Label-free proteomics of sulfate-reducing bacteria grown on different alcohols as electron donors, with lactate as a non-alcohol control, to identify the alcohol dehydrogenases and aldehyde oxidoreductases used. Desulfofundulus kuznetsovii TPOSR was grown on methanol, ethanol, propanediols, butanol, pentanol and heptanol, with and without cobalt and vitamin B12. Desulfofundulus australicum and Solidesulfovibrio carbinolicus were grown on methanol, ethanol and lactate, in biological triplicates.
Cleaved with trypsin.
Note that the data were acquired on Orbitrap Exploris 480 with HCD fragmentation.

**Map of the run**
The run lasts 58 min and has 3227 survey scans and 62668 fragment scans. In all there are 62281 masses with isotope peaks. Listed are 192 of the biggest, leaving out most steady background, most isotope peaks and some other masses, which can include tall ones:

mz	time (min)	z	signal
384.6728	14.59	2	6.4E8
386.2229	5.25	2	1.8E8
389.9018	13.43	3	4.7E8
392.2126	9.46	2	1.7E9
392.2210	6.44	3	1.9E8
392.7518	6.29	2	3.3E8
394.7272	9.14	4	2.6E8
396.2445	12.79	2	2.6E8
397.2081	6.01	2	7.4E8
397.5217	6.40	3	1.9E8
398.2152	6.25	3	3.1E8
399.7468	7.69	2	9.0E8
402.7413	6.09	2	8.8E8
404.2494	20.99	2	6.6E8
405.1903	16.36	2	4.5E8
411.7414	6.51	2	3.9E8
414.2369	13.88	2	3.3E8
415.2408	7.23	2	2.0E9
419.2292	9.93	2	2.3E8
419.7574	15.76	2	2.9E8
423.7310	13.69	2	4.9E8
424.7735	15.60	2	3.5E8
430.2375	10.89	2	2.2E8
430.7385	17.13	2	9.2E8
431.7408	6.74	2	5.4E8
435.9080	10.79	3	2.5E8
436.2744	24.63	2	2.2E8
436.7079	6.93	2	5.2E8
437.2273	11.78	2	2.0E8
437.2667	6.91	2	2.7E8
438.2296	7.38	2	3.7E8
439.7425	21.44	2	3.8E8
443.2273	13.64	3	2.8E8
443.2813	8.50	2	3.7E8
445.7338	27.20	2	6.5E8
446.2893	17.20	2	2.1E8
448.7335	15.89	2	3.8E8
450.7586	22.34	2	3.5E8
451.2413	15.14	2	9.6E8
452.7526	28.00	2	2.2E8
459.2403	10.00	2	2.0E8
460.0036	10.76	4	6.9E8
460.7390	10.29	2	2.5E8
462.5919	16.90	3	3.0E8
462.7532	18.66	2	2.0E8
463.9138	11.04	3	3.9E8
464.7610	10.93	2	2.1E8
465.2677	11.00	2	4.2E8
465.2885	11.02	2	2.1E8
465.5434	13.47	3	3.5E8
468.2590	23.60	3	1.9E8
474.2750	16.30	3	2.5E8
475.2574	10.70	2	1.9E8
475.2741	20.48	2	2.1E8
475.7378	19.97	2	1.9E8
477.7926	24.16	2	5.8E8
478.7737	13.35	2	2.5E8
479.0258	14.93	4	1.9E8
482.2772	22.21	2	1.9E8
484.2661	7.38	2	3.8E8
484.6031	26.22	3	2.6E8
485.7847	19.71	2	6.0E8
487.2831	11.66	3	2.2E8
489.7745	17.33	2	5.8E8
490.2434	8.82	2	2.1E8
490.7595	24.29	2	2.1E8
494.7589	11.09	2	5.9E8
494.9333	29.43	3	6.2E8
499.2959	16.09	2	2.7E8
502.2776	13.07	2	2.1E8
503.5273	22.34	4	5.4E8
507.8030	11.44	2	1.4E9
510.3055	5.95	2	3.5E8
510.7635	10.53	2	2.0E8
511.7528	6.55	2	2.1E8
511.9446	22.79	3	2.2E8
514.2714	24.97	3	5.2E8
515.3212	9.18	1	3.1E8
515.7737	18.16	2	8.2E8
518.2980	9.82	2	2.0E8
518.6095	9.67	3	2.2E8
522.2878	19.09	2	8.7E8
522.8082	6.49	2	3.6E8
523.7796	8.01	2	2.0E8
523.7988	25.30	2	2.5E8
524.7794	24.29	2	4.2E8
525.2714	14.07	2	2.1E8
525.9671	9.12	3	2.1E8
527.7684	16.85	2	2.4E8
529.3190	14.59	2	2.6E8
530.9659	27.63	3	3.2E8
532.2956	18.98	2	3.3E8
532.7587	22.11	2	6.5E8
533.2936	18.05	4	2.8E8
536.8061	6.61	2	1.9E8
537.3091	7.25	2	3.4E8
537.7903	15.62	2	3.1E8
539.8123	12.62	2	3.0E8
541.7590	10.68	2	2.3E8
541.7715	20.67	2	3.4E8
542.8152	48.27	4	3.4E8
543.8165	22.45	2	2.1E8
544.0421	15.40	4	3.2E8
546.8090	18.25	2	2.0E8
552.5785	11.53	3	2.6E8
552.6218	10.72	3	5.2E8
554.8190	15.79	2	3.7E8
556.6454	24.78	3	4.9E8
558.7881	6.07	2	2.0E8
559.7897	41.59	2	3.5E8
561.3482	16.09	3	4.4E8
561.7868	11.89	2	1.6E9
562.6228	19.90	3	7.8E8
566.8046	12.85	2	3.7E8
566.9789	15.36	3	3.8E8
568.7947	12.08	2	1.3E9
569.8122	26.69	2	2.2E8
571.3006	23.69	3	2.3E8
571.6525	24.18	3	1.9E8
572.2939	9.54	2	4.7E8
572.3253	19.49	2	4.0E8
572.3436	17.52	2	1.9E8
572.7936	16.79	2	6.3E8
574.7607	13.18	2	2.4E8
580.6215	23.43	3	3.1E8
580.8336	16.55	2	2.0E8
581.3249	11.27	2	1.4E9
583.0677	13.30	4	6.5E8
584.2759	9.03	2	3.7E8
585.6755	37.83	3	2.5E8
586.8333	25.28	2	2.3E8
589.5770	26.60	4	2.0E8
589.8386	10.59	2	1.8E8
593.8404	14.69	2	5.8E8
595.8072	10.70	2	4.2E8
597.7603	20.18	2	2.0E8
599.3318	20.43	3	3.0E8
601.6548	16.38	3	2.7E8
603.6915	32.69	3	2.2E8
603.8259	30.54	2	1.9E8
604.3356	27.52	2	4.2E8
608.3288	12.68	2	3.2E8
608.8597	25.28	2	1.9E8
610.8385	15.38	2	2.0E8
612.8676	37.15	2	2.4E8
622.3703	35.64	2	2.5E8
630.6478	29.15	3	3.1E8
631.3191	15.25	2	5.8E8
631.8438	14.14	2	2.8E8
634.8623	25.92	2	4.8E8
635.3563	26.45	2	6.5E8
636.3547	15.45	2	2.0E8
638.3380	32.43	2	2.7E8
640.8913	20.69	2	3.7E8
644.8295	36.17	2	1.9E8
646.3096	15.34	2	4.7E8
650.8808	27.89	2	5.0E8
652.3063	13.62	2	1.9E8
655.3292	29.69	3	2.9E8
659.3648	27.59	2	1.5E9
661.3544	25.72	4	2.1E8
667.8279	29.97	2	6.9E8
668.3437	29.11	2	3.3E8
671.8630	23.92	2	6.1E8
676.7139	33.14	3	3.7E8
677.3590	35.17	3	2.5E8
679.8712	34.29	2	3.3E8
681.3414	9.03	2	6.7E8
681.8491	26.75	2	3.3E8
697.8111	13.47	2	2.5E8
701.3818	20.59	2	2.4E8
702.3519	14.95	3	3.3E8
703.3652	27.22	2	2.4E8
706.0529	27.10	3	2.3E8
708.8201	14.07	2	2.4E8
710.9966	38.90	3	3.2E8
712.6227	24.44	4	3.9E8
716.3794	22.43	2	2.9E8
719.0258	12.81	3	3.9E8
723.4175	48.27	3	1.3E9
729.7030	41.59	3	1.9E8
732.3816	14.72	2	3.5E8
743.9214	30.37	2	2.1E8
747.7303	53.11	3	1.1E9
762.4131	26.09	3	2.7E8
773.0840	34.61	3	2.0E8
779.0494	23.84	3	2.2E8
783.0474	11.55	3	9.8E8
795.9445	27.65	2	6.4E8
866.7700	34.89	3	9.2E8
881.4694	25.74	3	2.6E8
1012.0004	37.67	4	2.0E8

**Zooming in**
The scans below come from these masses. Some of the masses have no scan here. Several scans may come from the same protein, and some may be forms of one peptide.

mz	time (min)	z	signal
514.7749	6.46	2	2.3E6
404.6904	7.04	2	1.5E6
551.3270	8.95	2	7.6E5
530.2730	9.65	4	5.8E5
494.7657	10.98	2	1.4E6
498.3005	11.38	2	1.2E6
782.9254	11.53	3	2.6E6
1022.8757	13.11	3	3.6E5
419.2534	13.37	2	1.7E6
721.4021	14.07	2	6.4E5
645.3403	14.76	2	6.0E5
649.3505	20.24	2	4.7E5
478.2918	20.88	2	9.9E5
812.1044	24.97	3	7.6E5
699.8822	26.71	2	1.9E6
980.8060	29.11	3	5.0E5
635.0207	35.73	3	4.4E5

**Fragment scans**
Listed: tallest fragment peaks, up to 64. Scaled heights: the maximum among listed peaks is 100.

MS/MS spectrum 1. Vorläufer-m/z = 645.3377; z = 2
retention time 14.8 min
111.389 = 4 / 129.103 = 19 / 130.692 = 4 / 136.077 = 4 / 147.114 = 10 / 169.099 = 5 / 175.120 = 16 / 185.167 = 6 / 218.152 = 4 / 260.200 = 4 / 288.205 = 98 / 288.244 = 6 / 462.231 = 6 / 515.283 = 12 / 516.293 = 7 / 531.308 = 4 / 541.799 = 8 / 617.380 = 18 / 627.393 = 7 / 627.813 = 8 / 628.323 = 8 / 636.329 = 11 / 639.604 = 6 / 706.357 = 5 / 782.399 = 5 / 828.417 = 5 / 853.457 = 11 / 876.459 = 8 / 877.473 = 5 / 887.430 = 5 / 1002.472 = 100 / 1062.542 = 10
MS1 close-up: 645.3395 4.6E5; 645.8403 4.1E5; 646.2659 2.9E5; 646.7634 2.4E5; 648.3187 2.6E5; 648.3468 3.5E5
Ranking:
  ARGEAVTAMDIR | 90%
Annotated peaks: 1002.472 -> b10, 288.205 -> y2, 175.120 -> y1, 636.329 -> parent-H2O++, 1062.542 -> y10, 876.459 -> y8, 887.430 -> b9, 706.357 -> y6

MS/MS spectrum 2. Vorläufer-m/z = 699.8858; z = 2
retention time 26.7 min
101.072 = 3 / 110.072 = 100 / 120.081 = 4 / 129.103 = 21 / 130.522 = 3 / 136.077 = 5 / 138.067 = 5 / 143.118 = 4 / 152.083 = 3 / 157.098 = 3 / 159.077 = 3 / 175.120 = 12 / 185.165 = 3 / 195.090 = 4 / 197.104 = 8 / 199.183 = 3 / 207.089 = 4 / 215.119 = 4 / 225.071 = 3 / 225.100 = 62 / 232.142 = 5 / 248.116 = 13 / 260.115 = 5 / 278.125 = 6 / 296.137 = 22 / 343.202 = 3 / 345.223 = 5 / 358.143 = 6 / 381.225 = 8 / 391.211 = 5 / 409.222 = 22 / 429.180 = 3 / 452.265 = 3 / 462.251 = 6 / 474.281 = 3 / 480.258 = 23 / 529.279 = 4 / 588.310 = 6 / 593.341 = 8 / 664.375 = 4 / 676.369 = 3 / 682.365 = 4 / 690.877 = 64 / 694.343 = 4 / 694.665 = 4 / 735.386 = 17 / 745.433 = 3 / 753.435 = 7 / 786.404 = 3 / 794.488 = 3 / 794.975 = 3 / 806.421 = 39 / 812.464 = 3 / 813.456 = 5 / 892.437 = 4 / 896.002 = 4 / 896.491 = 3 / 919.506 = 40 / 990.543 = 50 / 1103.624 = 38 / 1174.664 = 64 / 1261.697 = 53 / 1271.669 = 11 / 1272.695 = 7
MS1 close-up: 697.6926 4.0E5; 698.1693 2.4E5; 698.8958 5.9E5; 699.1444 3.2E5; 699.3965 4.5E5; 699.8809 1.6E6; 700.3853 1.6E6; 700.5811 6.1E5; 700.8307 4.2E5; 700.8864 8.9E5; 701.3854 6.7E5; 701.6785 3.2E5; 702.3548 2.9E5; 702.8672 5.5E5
Ranking:
  HSALAIAFNEVAR | 99%
Annotated peaks: 110.072 -> Imm-H, 690.877 -> parent-H2O++, 1174.664 -> y11, 225.100 -> b2, 1261.697 -> y12, 990.543 -> y9, 919.506 -> y8, 806.421 -> y7, 1103.624 -> y10, 480.258 -> b5, 296.137 -> b3, 409.222 -> b4, 735.386 -> y6, 175.120 -> y1, 593.341 -> b6, 197.104 -> a2, 381.225 -> a4, 462.251 -> b5-H2O, 278.125 -> b3-H2O, 588.310 -> y5, 391.211 -> b4-H2O, 345.223 -> y3, 664.375 -> b7, 207.089 -> b2-H2O, 120.081 -> Imm-F, 452.265 -> a5, 159.077 -> int SA, 343.202 -> int SALA

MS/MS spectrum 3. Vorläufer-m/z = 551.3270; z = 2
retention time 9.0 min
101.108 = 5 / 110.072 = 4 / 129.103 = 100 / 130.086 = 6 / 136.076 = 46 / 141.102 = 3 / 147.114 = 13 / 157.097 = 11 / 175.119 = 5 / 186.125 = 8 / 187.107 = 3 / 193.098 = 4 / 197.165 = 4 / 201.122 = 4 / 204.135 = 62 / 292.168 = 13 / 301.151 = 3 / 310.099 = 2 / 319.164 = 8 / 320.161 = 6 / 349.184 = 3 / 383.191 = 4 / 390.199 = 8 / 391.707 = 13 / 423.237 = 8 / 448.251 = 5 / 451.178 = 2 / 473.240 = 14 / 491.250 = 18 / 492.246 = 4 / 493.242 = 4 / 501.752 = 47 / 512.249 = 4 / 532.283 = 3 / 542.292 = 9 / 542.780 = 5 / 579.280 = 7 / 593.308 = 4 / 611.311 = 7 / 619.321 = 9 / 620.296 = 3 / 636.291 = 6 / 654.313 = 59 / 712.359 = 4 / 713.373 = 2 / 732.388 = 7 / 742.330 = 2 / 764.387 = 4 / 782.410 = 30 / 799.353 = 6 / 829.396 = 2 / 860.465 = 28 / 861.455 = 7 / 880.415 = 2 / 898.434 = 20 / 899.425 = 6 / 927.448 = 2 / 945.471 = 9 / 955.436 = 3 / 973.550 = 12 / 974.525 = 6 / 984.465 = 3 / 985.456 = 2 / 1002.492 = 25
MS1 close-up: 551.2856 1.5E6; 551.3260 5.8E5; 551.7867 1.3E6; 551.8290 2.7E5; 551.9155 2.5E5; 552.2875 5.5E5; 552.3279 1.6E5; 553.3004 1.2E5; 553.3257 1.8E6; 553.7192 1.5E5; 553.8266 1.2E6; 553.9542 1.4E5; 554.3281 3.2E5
Ranking:
  KLGALSAGQTR | 90%
Annotated peaks: 860.465 -> y9, 973.550 -> y10, 619.321 -> y6, 732.388 -> y7, 175.119 -> y1, 101.108 -> a1, 301.151 -> y6-H2O++, 532.283 -> y5
Probably mixed in: VGYKYTADGK, 2+, precursor 551.29. Ions: 147.114 -> y1, 157.097 -> b2, 204.135 -> y2, 319.164 -> y3, 320.161 -> b3, 390.199 -> y4, 491.250 -> y5, 654.313 -> y6, 782.410 -> y7, 898.434 -> b8, 945.471 -> y8, 1002.492 -> y9

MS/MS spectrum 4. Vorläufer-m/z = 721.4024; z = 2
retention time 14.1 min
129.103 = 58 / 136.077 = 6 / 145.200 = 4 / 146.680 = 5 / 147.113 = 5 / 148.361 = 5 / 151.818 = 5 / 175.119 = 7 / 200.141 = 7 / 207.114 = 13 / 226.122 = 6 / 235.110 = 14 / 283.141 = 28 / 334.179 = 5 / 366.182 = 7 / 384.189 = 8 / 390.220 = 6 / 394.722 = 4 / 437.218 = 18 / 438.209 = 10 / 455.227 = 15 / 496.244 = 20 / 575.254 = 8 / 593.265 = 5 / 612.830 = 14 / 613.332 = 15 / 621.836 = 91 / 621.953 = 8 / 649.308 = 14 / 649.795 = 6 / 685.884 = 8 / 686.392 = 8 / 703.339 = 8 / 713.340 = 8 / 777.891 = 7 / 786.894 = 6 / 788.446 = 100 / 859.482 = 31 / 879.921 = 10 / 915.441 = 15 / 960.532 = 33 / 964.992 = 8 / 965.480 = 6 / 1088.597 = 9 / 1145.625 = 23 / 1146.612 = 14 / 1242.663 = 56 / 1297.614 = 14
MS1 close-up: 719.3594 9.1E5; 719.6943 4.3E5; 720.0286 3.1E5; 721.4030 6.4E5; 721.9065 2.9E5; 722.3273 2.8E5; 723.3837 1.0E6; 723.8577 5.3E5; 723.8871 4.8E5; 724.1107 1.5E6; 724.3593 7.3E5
Ranking:
  AKPGQTAPFAQVAR | 99%
Annotated peaks: 788.446 -> y7, 621.836 -> y12++, 1242.663 -> y12, 960.532 -> y9, 859.482 -> y8, 283.141 -> int PGQ, 1145.625 -> y11, 613.332 -> y12-NH3++, 455.227 -> int PGQTA, 612.830 -> y12-H2O++, 1088.597 -> y10, 686.392 -> y13++ 13C, 685.884 -> y13++, 384.189 -> int PGQT, 200.141 -> b2, 175.119 -> y1, 394.722 -> y7++

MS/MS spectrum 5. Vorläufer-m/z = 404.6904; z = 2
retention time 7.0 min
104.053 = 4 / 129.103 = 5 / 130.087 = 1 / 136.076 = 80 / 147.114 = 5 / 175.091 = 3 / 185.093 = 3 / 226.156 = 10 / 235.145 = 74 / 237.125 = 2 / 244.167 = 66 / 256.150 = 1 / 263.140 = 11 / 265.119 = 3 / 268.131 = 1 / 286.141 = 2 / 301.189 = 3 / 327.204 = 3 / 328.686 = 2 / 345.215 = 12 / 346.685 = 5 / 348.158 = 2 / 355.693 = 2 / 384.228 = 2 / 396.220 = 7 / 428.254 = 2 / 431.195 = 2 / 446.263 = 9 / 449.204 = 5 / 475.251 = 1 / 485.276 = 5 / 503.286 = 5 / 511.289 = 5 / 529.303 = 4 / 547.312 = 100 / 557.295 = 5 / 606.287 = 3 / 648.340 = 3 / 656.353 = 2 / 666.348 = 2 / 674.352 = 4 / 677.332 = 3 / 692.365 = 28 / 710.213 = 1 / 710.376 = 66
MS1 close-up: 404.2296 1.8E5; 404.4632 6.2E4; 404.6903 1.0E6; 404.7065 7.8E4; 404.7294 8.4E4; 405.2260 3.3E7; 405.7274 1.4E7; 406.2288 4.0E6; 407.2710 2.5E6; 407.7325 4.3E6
Ranking:
  MAMAQEK | 90%
Annotated peaks: 147.114 -> y1, 129.103 -> y1-H2O, 104.053 -> Imm-M, 677.332 -> y6, 606.287 -> y5, 175.091 -> a2, 130.087 -> y1-NH3, 475.251 -> y4

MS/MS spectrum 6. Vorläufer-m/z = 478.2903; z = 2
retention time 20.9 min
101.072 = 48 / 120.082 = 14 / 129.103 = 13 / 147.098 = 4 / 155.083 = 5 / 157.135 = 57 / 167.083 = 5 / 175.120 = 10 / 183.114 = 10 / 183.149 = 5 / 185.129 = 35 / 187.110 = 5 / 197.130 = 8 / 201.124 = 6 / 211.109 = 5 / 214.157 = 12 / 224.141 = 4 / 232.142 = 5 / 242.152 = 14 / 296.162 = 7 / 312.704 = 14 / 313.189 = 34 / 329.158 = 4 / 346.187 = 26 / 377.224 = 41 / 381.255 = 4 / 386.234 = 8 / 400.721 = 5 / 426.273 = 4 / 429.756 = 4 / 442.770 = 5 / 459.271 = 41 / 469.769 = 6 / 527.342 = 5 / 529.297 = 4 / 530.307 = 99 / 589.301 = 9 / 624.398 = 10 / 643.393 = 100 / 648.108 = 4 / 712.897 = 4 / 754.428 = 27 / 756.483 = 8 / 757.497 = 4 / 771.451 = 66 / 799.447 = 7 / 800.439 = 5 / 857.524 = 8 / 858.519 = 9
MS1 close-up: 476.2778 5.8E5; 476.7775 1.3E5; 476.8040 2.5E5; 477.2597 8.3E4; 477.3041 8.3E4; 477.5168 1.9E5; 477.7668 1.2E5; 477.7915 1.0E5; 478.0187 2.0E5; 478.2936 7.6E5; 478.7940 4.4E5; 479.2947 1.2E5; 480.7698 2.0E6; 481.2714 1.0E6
Ranking:
  ALQLAINGR | 99%
Annotated peaks: 643.393 -> y6, 530.307 -> y5, 771.451 -> y7, 157.135 -> a2, 101.072 -> Imm-Q, 459.271 -> y4, 185.129 -> b2, 313.189 -> b3, 754.428 -> y7-NH3, 346.187 -> y3, 242.152 -> int LQ, 214.157 -> int LQ-CO, 175.120 -> y1, 386.234 -> y7++, 296.162 -> b3-NH3, 232.142 -> y2, 442.770 -> y8++, 426.273 -> b4, 329.158 -> y3-NH3

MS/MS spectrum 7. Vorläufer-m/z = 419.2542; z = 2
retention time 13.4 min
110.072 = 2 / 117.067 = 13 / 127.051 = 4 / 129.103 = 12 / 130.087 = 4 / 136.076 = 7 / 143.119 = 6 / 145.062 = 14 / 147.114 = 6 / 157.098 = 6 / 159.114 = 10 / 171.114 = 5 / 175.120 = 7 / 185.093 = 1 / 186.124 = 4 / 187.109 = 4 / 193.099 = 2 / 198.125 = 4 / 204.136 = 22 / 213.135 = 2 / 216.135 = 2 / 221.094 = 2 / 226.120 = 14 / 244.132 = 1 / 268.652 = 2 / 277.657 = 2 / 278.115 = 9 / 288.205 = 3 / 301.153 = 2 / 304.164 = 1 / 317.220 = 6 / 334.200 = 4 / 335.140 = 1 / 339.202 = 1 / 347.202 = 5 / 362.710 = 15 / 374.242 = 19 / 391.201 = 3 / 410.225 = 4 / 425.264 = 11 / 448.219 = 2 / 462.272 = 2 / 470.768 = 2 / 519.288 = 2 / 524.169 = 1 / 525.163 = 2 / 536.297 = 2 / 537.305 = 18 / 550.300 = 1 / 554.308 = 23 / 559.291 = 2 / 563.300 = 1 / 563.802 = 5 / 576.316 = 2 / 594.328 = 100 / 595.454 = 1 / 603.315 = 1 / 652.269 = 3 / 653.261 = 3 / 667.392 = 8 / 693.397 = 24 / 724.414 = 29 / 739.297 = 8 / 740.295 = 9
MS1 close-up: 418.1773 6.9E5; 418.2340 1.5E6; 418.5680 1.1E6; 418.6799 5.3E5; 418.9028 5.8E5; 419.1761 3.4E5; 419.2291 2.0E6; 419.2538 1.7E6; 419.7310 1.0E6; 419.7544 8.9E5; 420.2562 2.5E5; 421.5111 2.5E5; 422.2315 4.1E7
Ranking:
  LGIEHLR | 95%
Annotated peaks: 724.414 -> y6, 554.308 -> y4, 362.710 -> y6++, 425.264 -> y3, 667.392 -> y5, 175.120 -> y1, 143.119 -> a2, 171.114 -> b2, 334.200 -> y5++, 288.205 -> y2, 536.297 -> y4-H2O, 110.072 -> Imm-H, 277.657 -> y4++, 268.652 -> y4-H2O++, 550.300 -> b5
Probably mixed in: GSVGYGLGK, 2+, precursor 419.23. Ions: 145.062 -> b2, 147.114 -> y1, 204.136 -> y2, 244.132 -> b3, 301.153 -> b4, 317.220 -> y3, 374.242 -> y4, 537.305 -> y5, 594.328 -> y6, 693.397 -> y7

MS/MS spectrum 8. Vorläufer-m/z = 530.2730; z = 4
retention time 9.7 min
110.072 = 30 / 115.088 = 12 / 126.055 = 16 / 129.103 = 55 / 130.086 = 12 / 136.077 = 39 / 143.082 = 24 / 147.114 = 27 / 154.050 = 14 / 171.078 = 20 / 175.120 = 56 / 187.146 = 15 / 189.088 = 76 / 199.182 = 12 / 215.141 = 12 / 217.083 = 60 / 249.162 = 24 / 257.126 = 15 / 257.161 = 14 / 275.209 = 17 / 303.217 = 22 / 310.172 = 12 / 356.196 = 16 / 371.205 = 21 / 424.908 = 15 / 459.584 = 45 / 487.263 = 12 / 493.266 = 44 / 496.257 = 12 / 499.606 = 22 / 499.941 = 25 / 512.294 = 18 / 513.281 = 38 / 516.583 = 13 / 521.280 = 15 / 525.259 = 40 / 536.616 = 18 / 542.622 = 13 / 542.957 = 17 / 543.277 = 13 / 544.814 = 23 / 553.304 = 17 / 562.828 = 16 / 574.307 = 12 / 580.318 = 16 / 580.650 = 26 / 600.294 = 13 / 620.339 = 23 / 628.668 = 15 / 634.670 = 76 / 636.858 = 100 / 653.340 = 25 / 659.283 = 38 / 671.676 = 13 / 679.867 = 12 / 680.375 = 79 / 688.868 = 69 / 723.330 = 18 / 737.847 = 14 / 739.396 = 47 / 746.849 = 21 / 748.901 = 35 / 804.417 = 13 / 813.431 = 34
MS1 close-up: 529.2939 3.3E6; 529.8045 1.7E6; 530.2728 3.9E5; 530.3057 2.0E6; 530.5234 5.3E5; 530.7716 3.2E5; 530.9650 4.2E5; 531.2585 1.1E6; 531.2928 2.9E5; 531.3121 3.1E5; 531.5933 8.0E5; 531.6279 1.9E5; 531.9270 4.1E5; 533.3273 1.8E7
Ranking:
  SEYIEHSPSGTSVGRVEKR | 99%
Annotated peaks: 636.858 -> y12++, 680.375 -> y13++, 634.670 -> y17+++, 189.088 -> a2, 217.083 -> b2, 175.120 -> y1, 136.077 -> Imm-Y, 748.901 -> y14++, 813.431 -> y15++, 110.072 -> Imm-H, 580.650 -> y16+++ 13C, 499.941 -> y14+++ 13C, 544.814 -> y10++, 499.606 -> y14+++, 303.217 -> y2, 542.957 -> y15+++ 13C, 580.318 -> y16+++, 424.908 -> y12+++, 257.161 -> y4-H2O++, 542.622 -> y15+++, 804.417 -> y15-H2O++

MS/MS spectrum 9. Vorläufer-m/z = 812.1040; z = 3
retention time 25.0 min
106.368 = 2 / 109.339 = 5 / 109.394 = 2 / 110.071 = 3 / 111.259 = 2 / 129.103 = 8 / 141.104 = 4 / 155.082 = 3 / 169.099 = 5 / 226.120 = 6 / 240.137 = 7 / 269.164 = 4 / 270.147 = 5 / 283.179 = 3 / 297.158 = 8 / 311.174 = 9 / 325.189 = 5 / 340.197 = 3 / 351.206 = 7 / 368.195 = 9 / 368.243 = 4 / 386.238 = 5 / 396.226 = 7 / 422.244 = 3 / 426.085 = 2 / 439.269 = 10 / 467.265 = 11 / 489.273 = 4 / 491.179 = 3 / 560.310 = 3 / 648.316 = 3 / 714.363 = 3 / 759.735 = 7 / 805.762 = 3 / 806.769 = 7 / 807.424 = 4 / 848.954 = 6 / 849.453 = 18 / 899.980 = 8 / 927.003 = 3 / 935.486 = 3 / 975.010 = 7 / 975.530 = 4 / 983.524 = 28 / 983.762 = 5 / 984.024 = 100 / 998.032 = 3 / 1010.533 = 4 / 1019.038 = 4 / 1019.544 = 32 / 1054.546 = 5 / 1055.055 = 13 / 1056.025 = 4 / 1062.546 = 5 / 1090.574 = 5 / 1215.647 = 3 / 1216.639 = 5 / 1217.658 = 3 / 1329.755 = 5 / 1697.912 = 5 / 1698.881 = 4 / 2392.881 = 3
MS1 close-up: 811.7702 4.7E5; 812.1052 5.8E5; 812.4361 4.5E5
Ranking:
  VGPAAAPATPEAAIAADRLEAGPTSK isolated at M+2 | 90%
Annotated peaks: 984.024 -> y20++ 13C, 1019.544 -> y21++ 13C, 983.524 -> y20++, 849.453 -> y17++ 13C, 1055.055 -> y22++ 13C, 467.265 -> b6, 439.269 -> a6, 311.174 -> int PAAA, 297.158 -> int GPAA, 129.103 -> a2, 240.137 -> int PAA, 975.010 -> y20-NH3++, 396.226 -> b5, 226.120 -> int GPA, 848.954 -> y17++, 1054.546 -> y22++, 325.189 -> b4, 270.147 -> int PAT, 1010.533 -> y21-NH3++, 1019.038 -> y21++, 807.424 -> b18-NH3++, 489.273 -> y5, 1217.658 -> b14, 1215.647 -> y12, 560.310 -> y6, 805.762 -> parent-NH3+++

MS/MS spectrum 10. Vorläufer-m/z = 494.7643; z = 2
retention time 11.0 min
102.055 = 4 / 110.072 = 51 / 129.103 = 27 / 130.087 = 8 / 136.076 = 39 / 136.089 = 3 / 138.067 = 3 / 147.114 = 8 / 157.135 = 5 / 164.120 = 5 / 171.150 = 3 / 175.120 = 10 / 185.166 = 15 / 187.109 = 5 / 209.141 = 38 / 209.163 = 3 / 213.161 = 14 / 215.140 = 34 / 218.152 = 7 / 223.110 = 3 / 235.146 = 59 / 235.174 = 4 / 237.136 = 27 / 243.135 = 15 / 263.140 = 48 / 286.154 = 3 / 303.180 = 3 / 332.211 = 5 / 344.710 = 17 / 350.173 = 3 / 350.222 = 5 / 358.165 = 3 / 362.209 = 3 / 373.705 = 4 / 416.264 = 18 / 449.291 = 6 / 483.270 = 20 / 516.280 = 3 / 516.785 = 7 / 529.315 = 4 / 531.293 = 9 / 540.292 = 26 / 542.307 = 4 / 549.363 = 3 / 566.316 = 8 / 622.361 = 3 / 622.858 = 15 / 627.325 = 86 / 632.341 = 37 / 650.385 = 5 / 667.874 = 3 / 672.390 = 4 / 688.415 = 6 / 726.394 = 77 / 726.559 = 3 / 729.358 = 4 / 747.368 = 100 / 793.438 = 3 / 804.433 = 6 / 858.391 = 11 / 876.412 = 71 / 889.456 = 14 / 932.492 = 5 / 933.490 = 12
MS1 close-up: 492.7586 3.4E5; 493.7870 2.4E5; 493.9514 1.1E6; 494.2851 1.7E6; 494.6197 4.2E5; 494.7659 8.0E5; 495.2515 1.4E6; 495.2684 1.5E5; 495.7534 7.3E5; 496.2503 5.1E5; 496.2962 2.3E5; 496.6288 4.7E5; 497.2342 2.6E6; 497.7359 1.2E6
Ranking:
  VYVSGPGPGR | 90%
Annotated peaks: 627.325 -> y7, 726.394 -> y8, 235.146 -> a2, 263.140 -> b2, 136.076 -> Imm-Y, 540.292 -> y6, 483.270 -> y5, 889.456 -> y9, 175.120 -> y1, 350.173 -> int YVS, 362.209 -> b3

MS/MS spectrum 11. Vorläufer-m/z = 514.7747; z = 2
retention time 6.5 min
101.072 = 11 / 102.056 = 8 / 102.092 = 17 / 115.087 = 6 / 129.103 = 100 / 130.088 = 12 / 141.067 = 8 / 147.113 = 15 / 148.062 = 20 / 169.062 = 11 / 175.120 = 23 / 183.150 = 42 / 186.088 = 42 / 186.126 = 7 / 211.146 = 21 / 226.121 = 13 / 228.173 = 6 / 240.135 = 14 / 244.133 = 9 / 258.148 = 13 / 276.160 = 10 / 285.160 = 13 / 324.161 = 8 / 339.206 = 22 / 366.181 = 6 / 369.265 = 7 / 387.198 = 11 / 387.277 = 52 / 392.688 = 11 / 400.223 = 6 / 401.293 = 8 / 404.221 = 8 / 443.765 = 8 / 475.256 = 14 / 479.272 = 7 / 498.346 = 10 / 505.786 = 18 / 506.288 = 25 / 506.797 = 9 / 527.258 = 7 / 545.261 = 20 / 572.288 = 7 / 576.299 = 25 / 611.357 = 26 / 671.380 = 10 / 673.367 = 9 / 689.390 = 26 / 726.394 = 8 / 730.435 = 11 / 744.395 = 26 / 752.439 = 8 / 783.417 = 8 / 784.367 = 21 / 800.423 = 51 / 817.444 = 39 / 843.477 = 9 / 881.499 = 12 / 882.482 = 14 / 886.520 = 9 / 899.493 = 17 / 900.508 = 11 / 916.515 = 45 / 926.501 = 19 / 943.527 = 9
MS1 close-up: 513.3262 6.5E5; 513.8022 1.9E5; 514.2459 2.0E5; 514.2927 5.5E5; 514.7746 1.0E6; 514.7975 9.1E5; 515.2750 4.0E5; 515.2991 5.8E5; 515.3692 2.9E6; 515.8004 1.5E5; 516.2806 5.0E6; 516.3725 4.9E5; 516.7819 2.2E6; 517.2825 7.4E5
Ranking:
  ANVAKPAAGTE | 90%
Annotated peaks: 186.088 -> b2, 744.395 -> y8, 148.062 -> y1, 545.261 -> y6, 285.160 -> b3, 881.499 -> b10, 169.062 -> b2-NH3, 673.367 -> y7, 102.056 -> Imm-E, 726.394 -> y8-H2O, 527.258 -> y6-H2O

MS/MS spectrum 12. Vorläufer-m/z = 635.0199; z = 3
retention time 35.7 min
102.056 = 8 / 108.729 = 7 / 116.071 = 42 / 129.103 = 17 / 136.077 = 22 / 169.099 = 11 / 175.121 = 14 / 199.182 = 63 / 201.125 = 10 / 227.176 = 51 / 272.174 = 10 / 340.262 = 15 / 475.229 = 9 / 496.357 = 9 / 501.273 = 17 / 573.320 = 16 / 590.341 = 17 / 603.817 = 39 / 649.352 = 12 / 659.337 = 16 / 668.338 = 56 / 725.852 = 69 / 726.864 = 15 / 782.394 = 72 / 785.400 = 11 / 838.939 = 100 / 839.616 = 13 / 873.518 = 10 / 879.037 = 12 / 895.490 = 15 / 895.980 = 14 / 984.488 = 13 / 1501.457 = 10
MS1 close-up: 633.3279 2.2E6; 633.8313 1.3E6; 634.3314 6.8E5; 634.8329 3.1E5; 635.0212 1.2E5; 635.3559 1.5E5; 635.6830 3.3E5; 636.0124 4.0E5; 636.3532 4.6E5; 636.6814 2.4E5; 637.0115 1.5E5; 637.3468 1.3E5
Ranking:
  LLLLDEPFSGLDATSRR | 99%
Annotated peaks: 838.939 -> y15++, 782.394 -> y14++, 725.852 -> y13++, 199.182 -> a2, 668.338 -> y12++, 227.176 -> b2, 603.817 -> y11++, 590.341 -> y5, 659.337 -> y12-H2O++, 573.320 -> y5-NH3, 340.262 -> b3, 895.490 -> y16++, 175.121 -> y1, 102.056 -> Imm-E

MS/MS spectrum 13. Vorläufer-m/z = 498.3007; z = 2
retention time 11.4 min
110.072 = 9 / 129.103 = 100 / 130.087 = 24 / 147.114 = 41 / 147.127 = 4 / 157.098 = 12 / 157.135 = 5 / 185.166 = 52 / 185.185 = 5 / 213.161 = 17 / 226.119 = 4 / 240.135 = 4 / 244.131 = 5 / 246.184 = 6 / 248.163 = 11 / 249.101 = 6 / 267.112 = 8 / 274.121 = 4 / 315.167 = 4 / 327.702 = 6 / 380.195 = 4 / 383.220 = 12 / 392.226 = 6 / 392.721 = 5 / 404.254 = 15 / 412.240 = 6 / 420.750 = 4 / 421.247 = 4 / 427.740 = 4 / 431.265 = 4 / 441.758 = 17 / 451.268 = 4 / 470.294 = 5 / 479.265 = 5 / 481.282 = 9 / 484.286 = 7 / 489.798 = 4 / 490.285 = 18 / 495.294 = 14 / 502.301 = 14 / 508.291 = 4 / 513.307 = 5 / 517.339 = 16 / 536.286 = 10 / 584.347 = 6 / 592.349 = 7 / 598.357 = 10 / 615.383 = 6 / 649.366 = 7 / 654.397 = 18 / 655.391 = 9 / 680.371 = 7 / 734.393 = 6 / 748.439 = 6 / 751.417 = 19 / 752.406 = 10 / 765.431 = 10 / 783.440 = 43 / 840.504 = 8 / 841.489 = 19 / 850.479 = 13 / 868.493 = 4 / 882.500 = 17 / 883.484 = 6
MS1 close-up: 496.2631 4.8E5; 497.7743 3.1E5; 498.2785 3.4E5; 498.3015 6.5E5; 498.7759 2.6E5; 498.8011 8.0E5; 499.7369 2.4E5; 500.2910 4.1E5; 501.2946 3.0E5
Ranking:
  LVEHLGVTK | 99%
Annotated peaks: 129.103 -> y1-H2O, 185.166 -> a2, 783.440 -> y7, 147.114 -> y1, 130.087 -> y1-NH3, 654.397 -> y6, 213.161 -> b2, 441.758 -> y8++, 882.500 -> y8, 517.339 -> y5, 404.254 -> y4, 383.220 -> y7-H2O++, 157.098 -> int GV, 248.163 -> y2, 765.431 -> y7-H2O, 110.072 -> Imm-H, 267.112 -> int EH, 649.366 -> b6, 592.349 -> b5, 748.439 -> b7, 392.226 -> y7++, 249.101 -> int EH-H2O, 327.702 -> y6++, 479.265 -> b4, 451.268 -> a4, 380.195 -> int EHL, 240.135 -> b4++

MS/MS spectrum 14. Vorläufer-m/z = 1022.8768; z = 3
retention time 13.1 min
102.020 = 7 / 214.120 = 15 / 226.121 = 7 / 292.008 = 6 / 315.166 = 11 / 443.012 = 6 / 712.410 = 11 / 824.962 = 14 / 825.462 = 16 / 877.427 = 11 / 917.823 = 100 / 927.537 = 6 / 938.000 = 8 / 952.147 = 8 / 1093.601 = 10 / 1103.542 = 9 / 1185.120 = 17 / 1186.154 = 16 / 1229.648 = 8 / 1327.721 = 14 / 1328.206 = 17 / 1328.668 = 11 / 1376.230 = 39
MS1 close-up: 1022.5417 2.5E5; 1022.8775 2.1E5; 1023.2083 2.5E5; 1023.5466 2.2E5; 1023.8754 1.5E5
Ranking:
  AAATPPTSPSPAAAPEPQPAKAEAPAKAEAAAK isolated at M+1 | 60%
Annotated peaks: 1376.230 -> y29++, 1185.120 -> y25++, 825.462 -> y17++ 13C, 214.120 -> b3, 1327.721 -> y28++, 824.962 -> y17++, 712.410 -> y15++, 315.166 -> b4, 938.000 -> y19++, 927.537 -> y10

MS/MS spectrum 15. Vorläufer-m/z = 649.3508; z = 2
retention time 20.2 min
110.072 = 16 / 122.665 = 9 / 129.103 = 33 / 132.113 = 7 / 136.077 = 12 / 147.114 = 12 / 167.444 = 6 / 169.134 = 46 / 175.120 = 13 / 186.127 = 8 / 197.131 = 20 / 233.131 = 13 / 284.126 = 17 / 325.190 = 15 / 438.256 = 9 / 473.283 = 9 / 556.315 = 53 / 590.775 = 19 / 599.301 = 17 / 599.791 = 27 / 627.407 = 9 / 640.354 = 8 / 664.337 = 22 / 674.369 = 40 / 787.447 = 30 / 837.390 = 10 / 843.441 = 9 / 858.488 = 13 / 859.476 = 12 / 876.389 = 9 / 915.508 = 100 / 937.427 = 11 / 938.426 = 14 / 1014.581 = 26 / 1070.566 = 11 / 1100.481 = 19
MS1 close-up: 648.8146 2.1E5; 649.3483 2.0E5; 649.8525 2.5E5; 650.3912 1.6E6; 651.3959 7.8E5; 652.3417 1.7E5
Ranking:
  DAPVGALSNGQLR | 99%
Annotated peaks: 915.508 -> y9, 556.315 -> y11++, 169.134 -> int PV-CO, 674.369 -> y6, 787.447 -> y7, 1014.581 -> y10, 197.131 -> int PV, 284.126 -> b3, 325.190 -> int APVG, 175.120 -> y1, 858.488 -> y8, 473.283 -> y4, 640.354 -> parent-H2O++

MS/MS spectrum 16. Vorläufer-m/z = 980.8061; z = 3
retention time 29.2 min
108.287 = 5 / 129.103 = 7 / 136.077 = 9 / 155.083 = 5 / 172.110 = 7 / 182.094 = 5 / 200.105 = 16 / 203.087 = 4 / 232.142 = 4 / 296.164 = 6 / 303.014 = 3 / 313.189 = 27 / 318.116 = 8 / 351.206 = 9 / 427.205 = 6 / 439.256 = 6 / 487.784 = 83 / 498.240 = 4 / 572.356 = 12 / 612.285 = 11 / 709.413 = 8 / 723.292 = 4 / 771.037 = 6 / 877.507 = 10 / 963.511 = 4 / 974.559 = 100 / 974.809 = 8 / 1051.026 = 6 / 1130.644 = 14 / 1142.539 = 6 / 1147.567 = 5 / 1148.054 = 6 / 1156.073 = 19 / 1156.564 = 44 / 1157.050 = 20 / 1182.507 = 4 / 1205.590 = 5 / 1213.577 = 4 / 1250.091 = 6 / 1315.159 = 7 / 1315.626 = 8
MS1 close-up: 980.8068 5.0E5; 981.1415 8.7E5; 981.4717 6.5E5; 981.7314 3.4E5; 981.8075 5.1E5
Ranking:
  QAIMADPNWNGGNYYDGVPPAHGLAVGR | 90%
Annotated peaks: 974.559 -> y10, 487.784 -> y10++, 313.189 -> b3, 1156.073 -> y22++, 200.105 -> b2, 1130.644 -> y12, 572.356 -> y6, 612.285 -> b6-H2O, 877.507 -> y9, 136.077 -> Imm-Y, 351.206 -> int GVPP, 318.116 -> int MAD, 709.413 -> y7, 974.809 -> parent-H2O+++, 172.110 -> a2, 427.205 -> b4-NH3, 439.256 -> y9++, 296.164 -> b3-NH3, 182.094 -> b2-H2O, 1213.577 -> y23++, 232.142 -> y2, 498.240 -> b5-NH3, 203.087 -> int MA

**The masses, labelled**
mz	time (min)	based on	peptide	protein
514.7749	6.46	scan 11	ANVAKPAAGTE	Alpha-acetolactate decarboxylase (A0A4P6HRN4)
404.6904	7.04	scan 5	MAMAQEK	ygbF
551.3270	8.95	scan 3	KLGALSAGQTR	ABC transporter ATP-binding protein (A0A4P6HLH2)
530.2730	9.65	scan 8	SEYIEHSPSGTSVGRVEKR	metXA
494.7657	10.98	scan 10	VYVSGPGPGR	ABC transporter ATP-binding protein (A0A4P6HLH2)
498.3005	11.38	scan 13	LVEHLGVTK	metXA
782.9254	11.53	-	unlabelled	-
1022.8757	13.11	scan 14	AAATPPTSPSPAAAPEPQPAKAEAPAKAEAAAK isolated at M+1 (uncertain)	ygbF, if the peptide is right
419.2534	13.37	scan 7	LGIEHLR	ABC transporter ATP-binding protein (A0A4P6HLH2)
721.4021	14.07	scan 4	AKPGQTAPFAQVAR	Alpha-acetolactate decarboxylase (A0A4P6HRN4)
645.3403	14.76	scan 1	ARGEAVTAMDIR	Alpha-acetolactate decarboxylase (A0A4P6HRN4)
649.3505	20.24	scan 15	DAPVGALSNGQLR	ABC transporter ATP-binding protein (A0A4P6HLH2)
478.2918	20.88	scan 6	ALQLAINGR	ygbF
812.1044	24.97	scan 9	VGPAAAPATPEAAIAADRLEAGPTSK isolated at M+2	ygbF
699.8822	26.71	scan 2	HSALAIAFNEVAR	metXA
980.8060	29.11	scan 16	QAIMADPNWNGGNYYDGVPPAHGLAVGR	metXA
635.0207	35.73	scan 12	LLLLDEPFSGLDATSRR	ABC transporter ATP-binding protein (A0A4P6HLH2)

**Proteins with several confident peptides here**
- Scans 1, 4 and 11: 3 peptides of Alpha-acetolactate decarboxylase (C3Y92_14285, A0A4P6HRN4, Solidesulfovibrio carbinolicus). These scans cover residues 106-119, 239-250 and 259-269 of its 269 residues.
- Scans 2, 8, 13 and 16: 4 peptides of Homoserine O-acetyltransferase (metXA, A0A4P6HN95, Solidesulfovibrio carbinolicus). These scans cover residues 2-20, 148-156 and 193-233 of its 397 residues.
- Scans 3, 7, 10, 12 and 15: 5 peptides of ABC transporter ATP-binding protein (C3Y92_12455, A0A4P6HLH2, Solidesulfovibrio carbinolicus). These scans cover residues 63-72, 135-154, 411-421 and 435-451 of its 502 residues.
- Scans 5, 6 and 9: 3 peptides of Tol-pal system protein YbgF (ygbF, A0A4P6HZ13, Solidesulfovibrio carbinolicus). These scans cover residues 194-219, 312-320 and 385-391 of its 427 residues. Scan 14 may belong here too.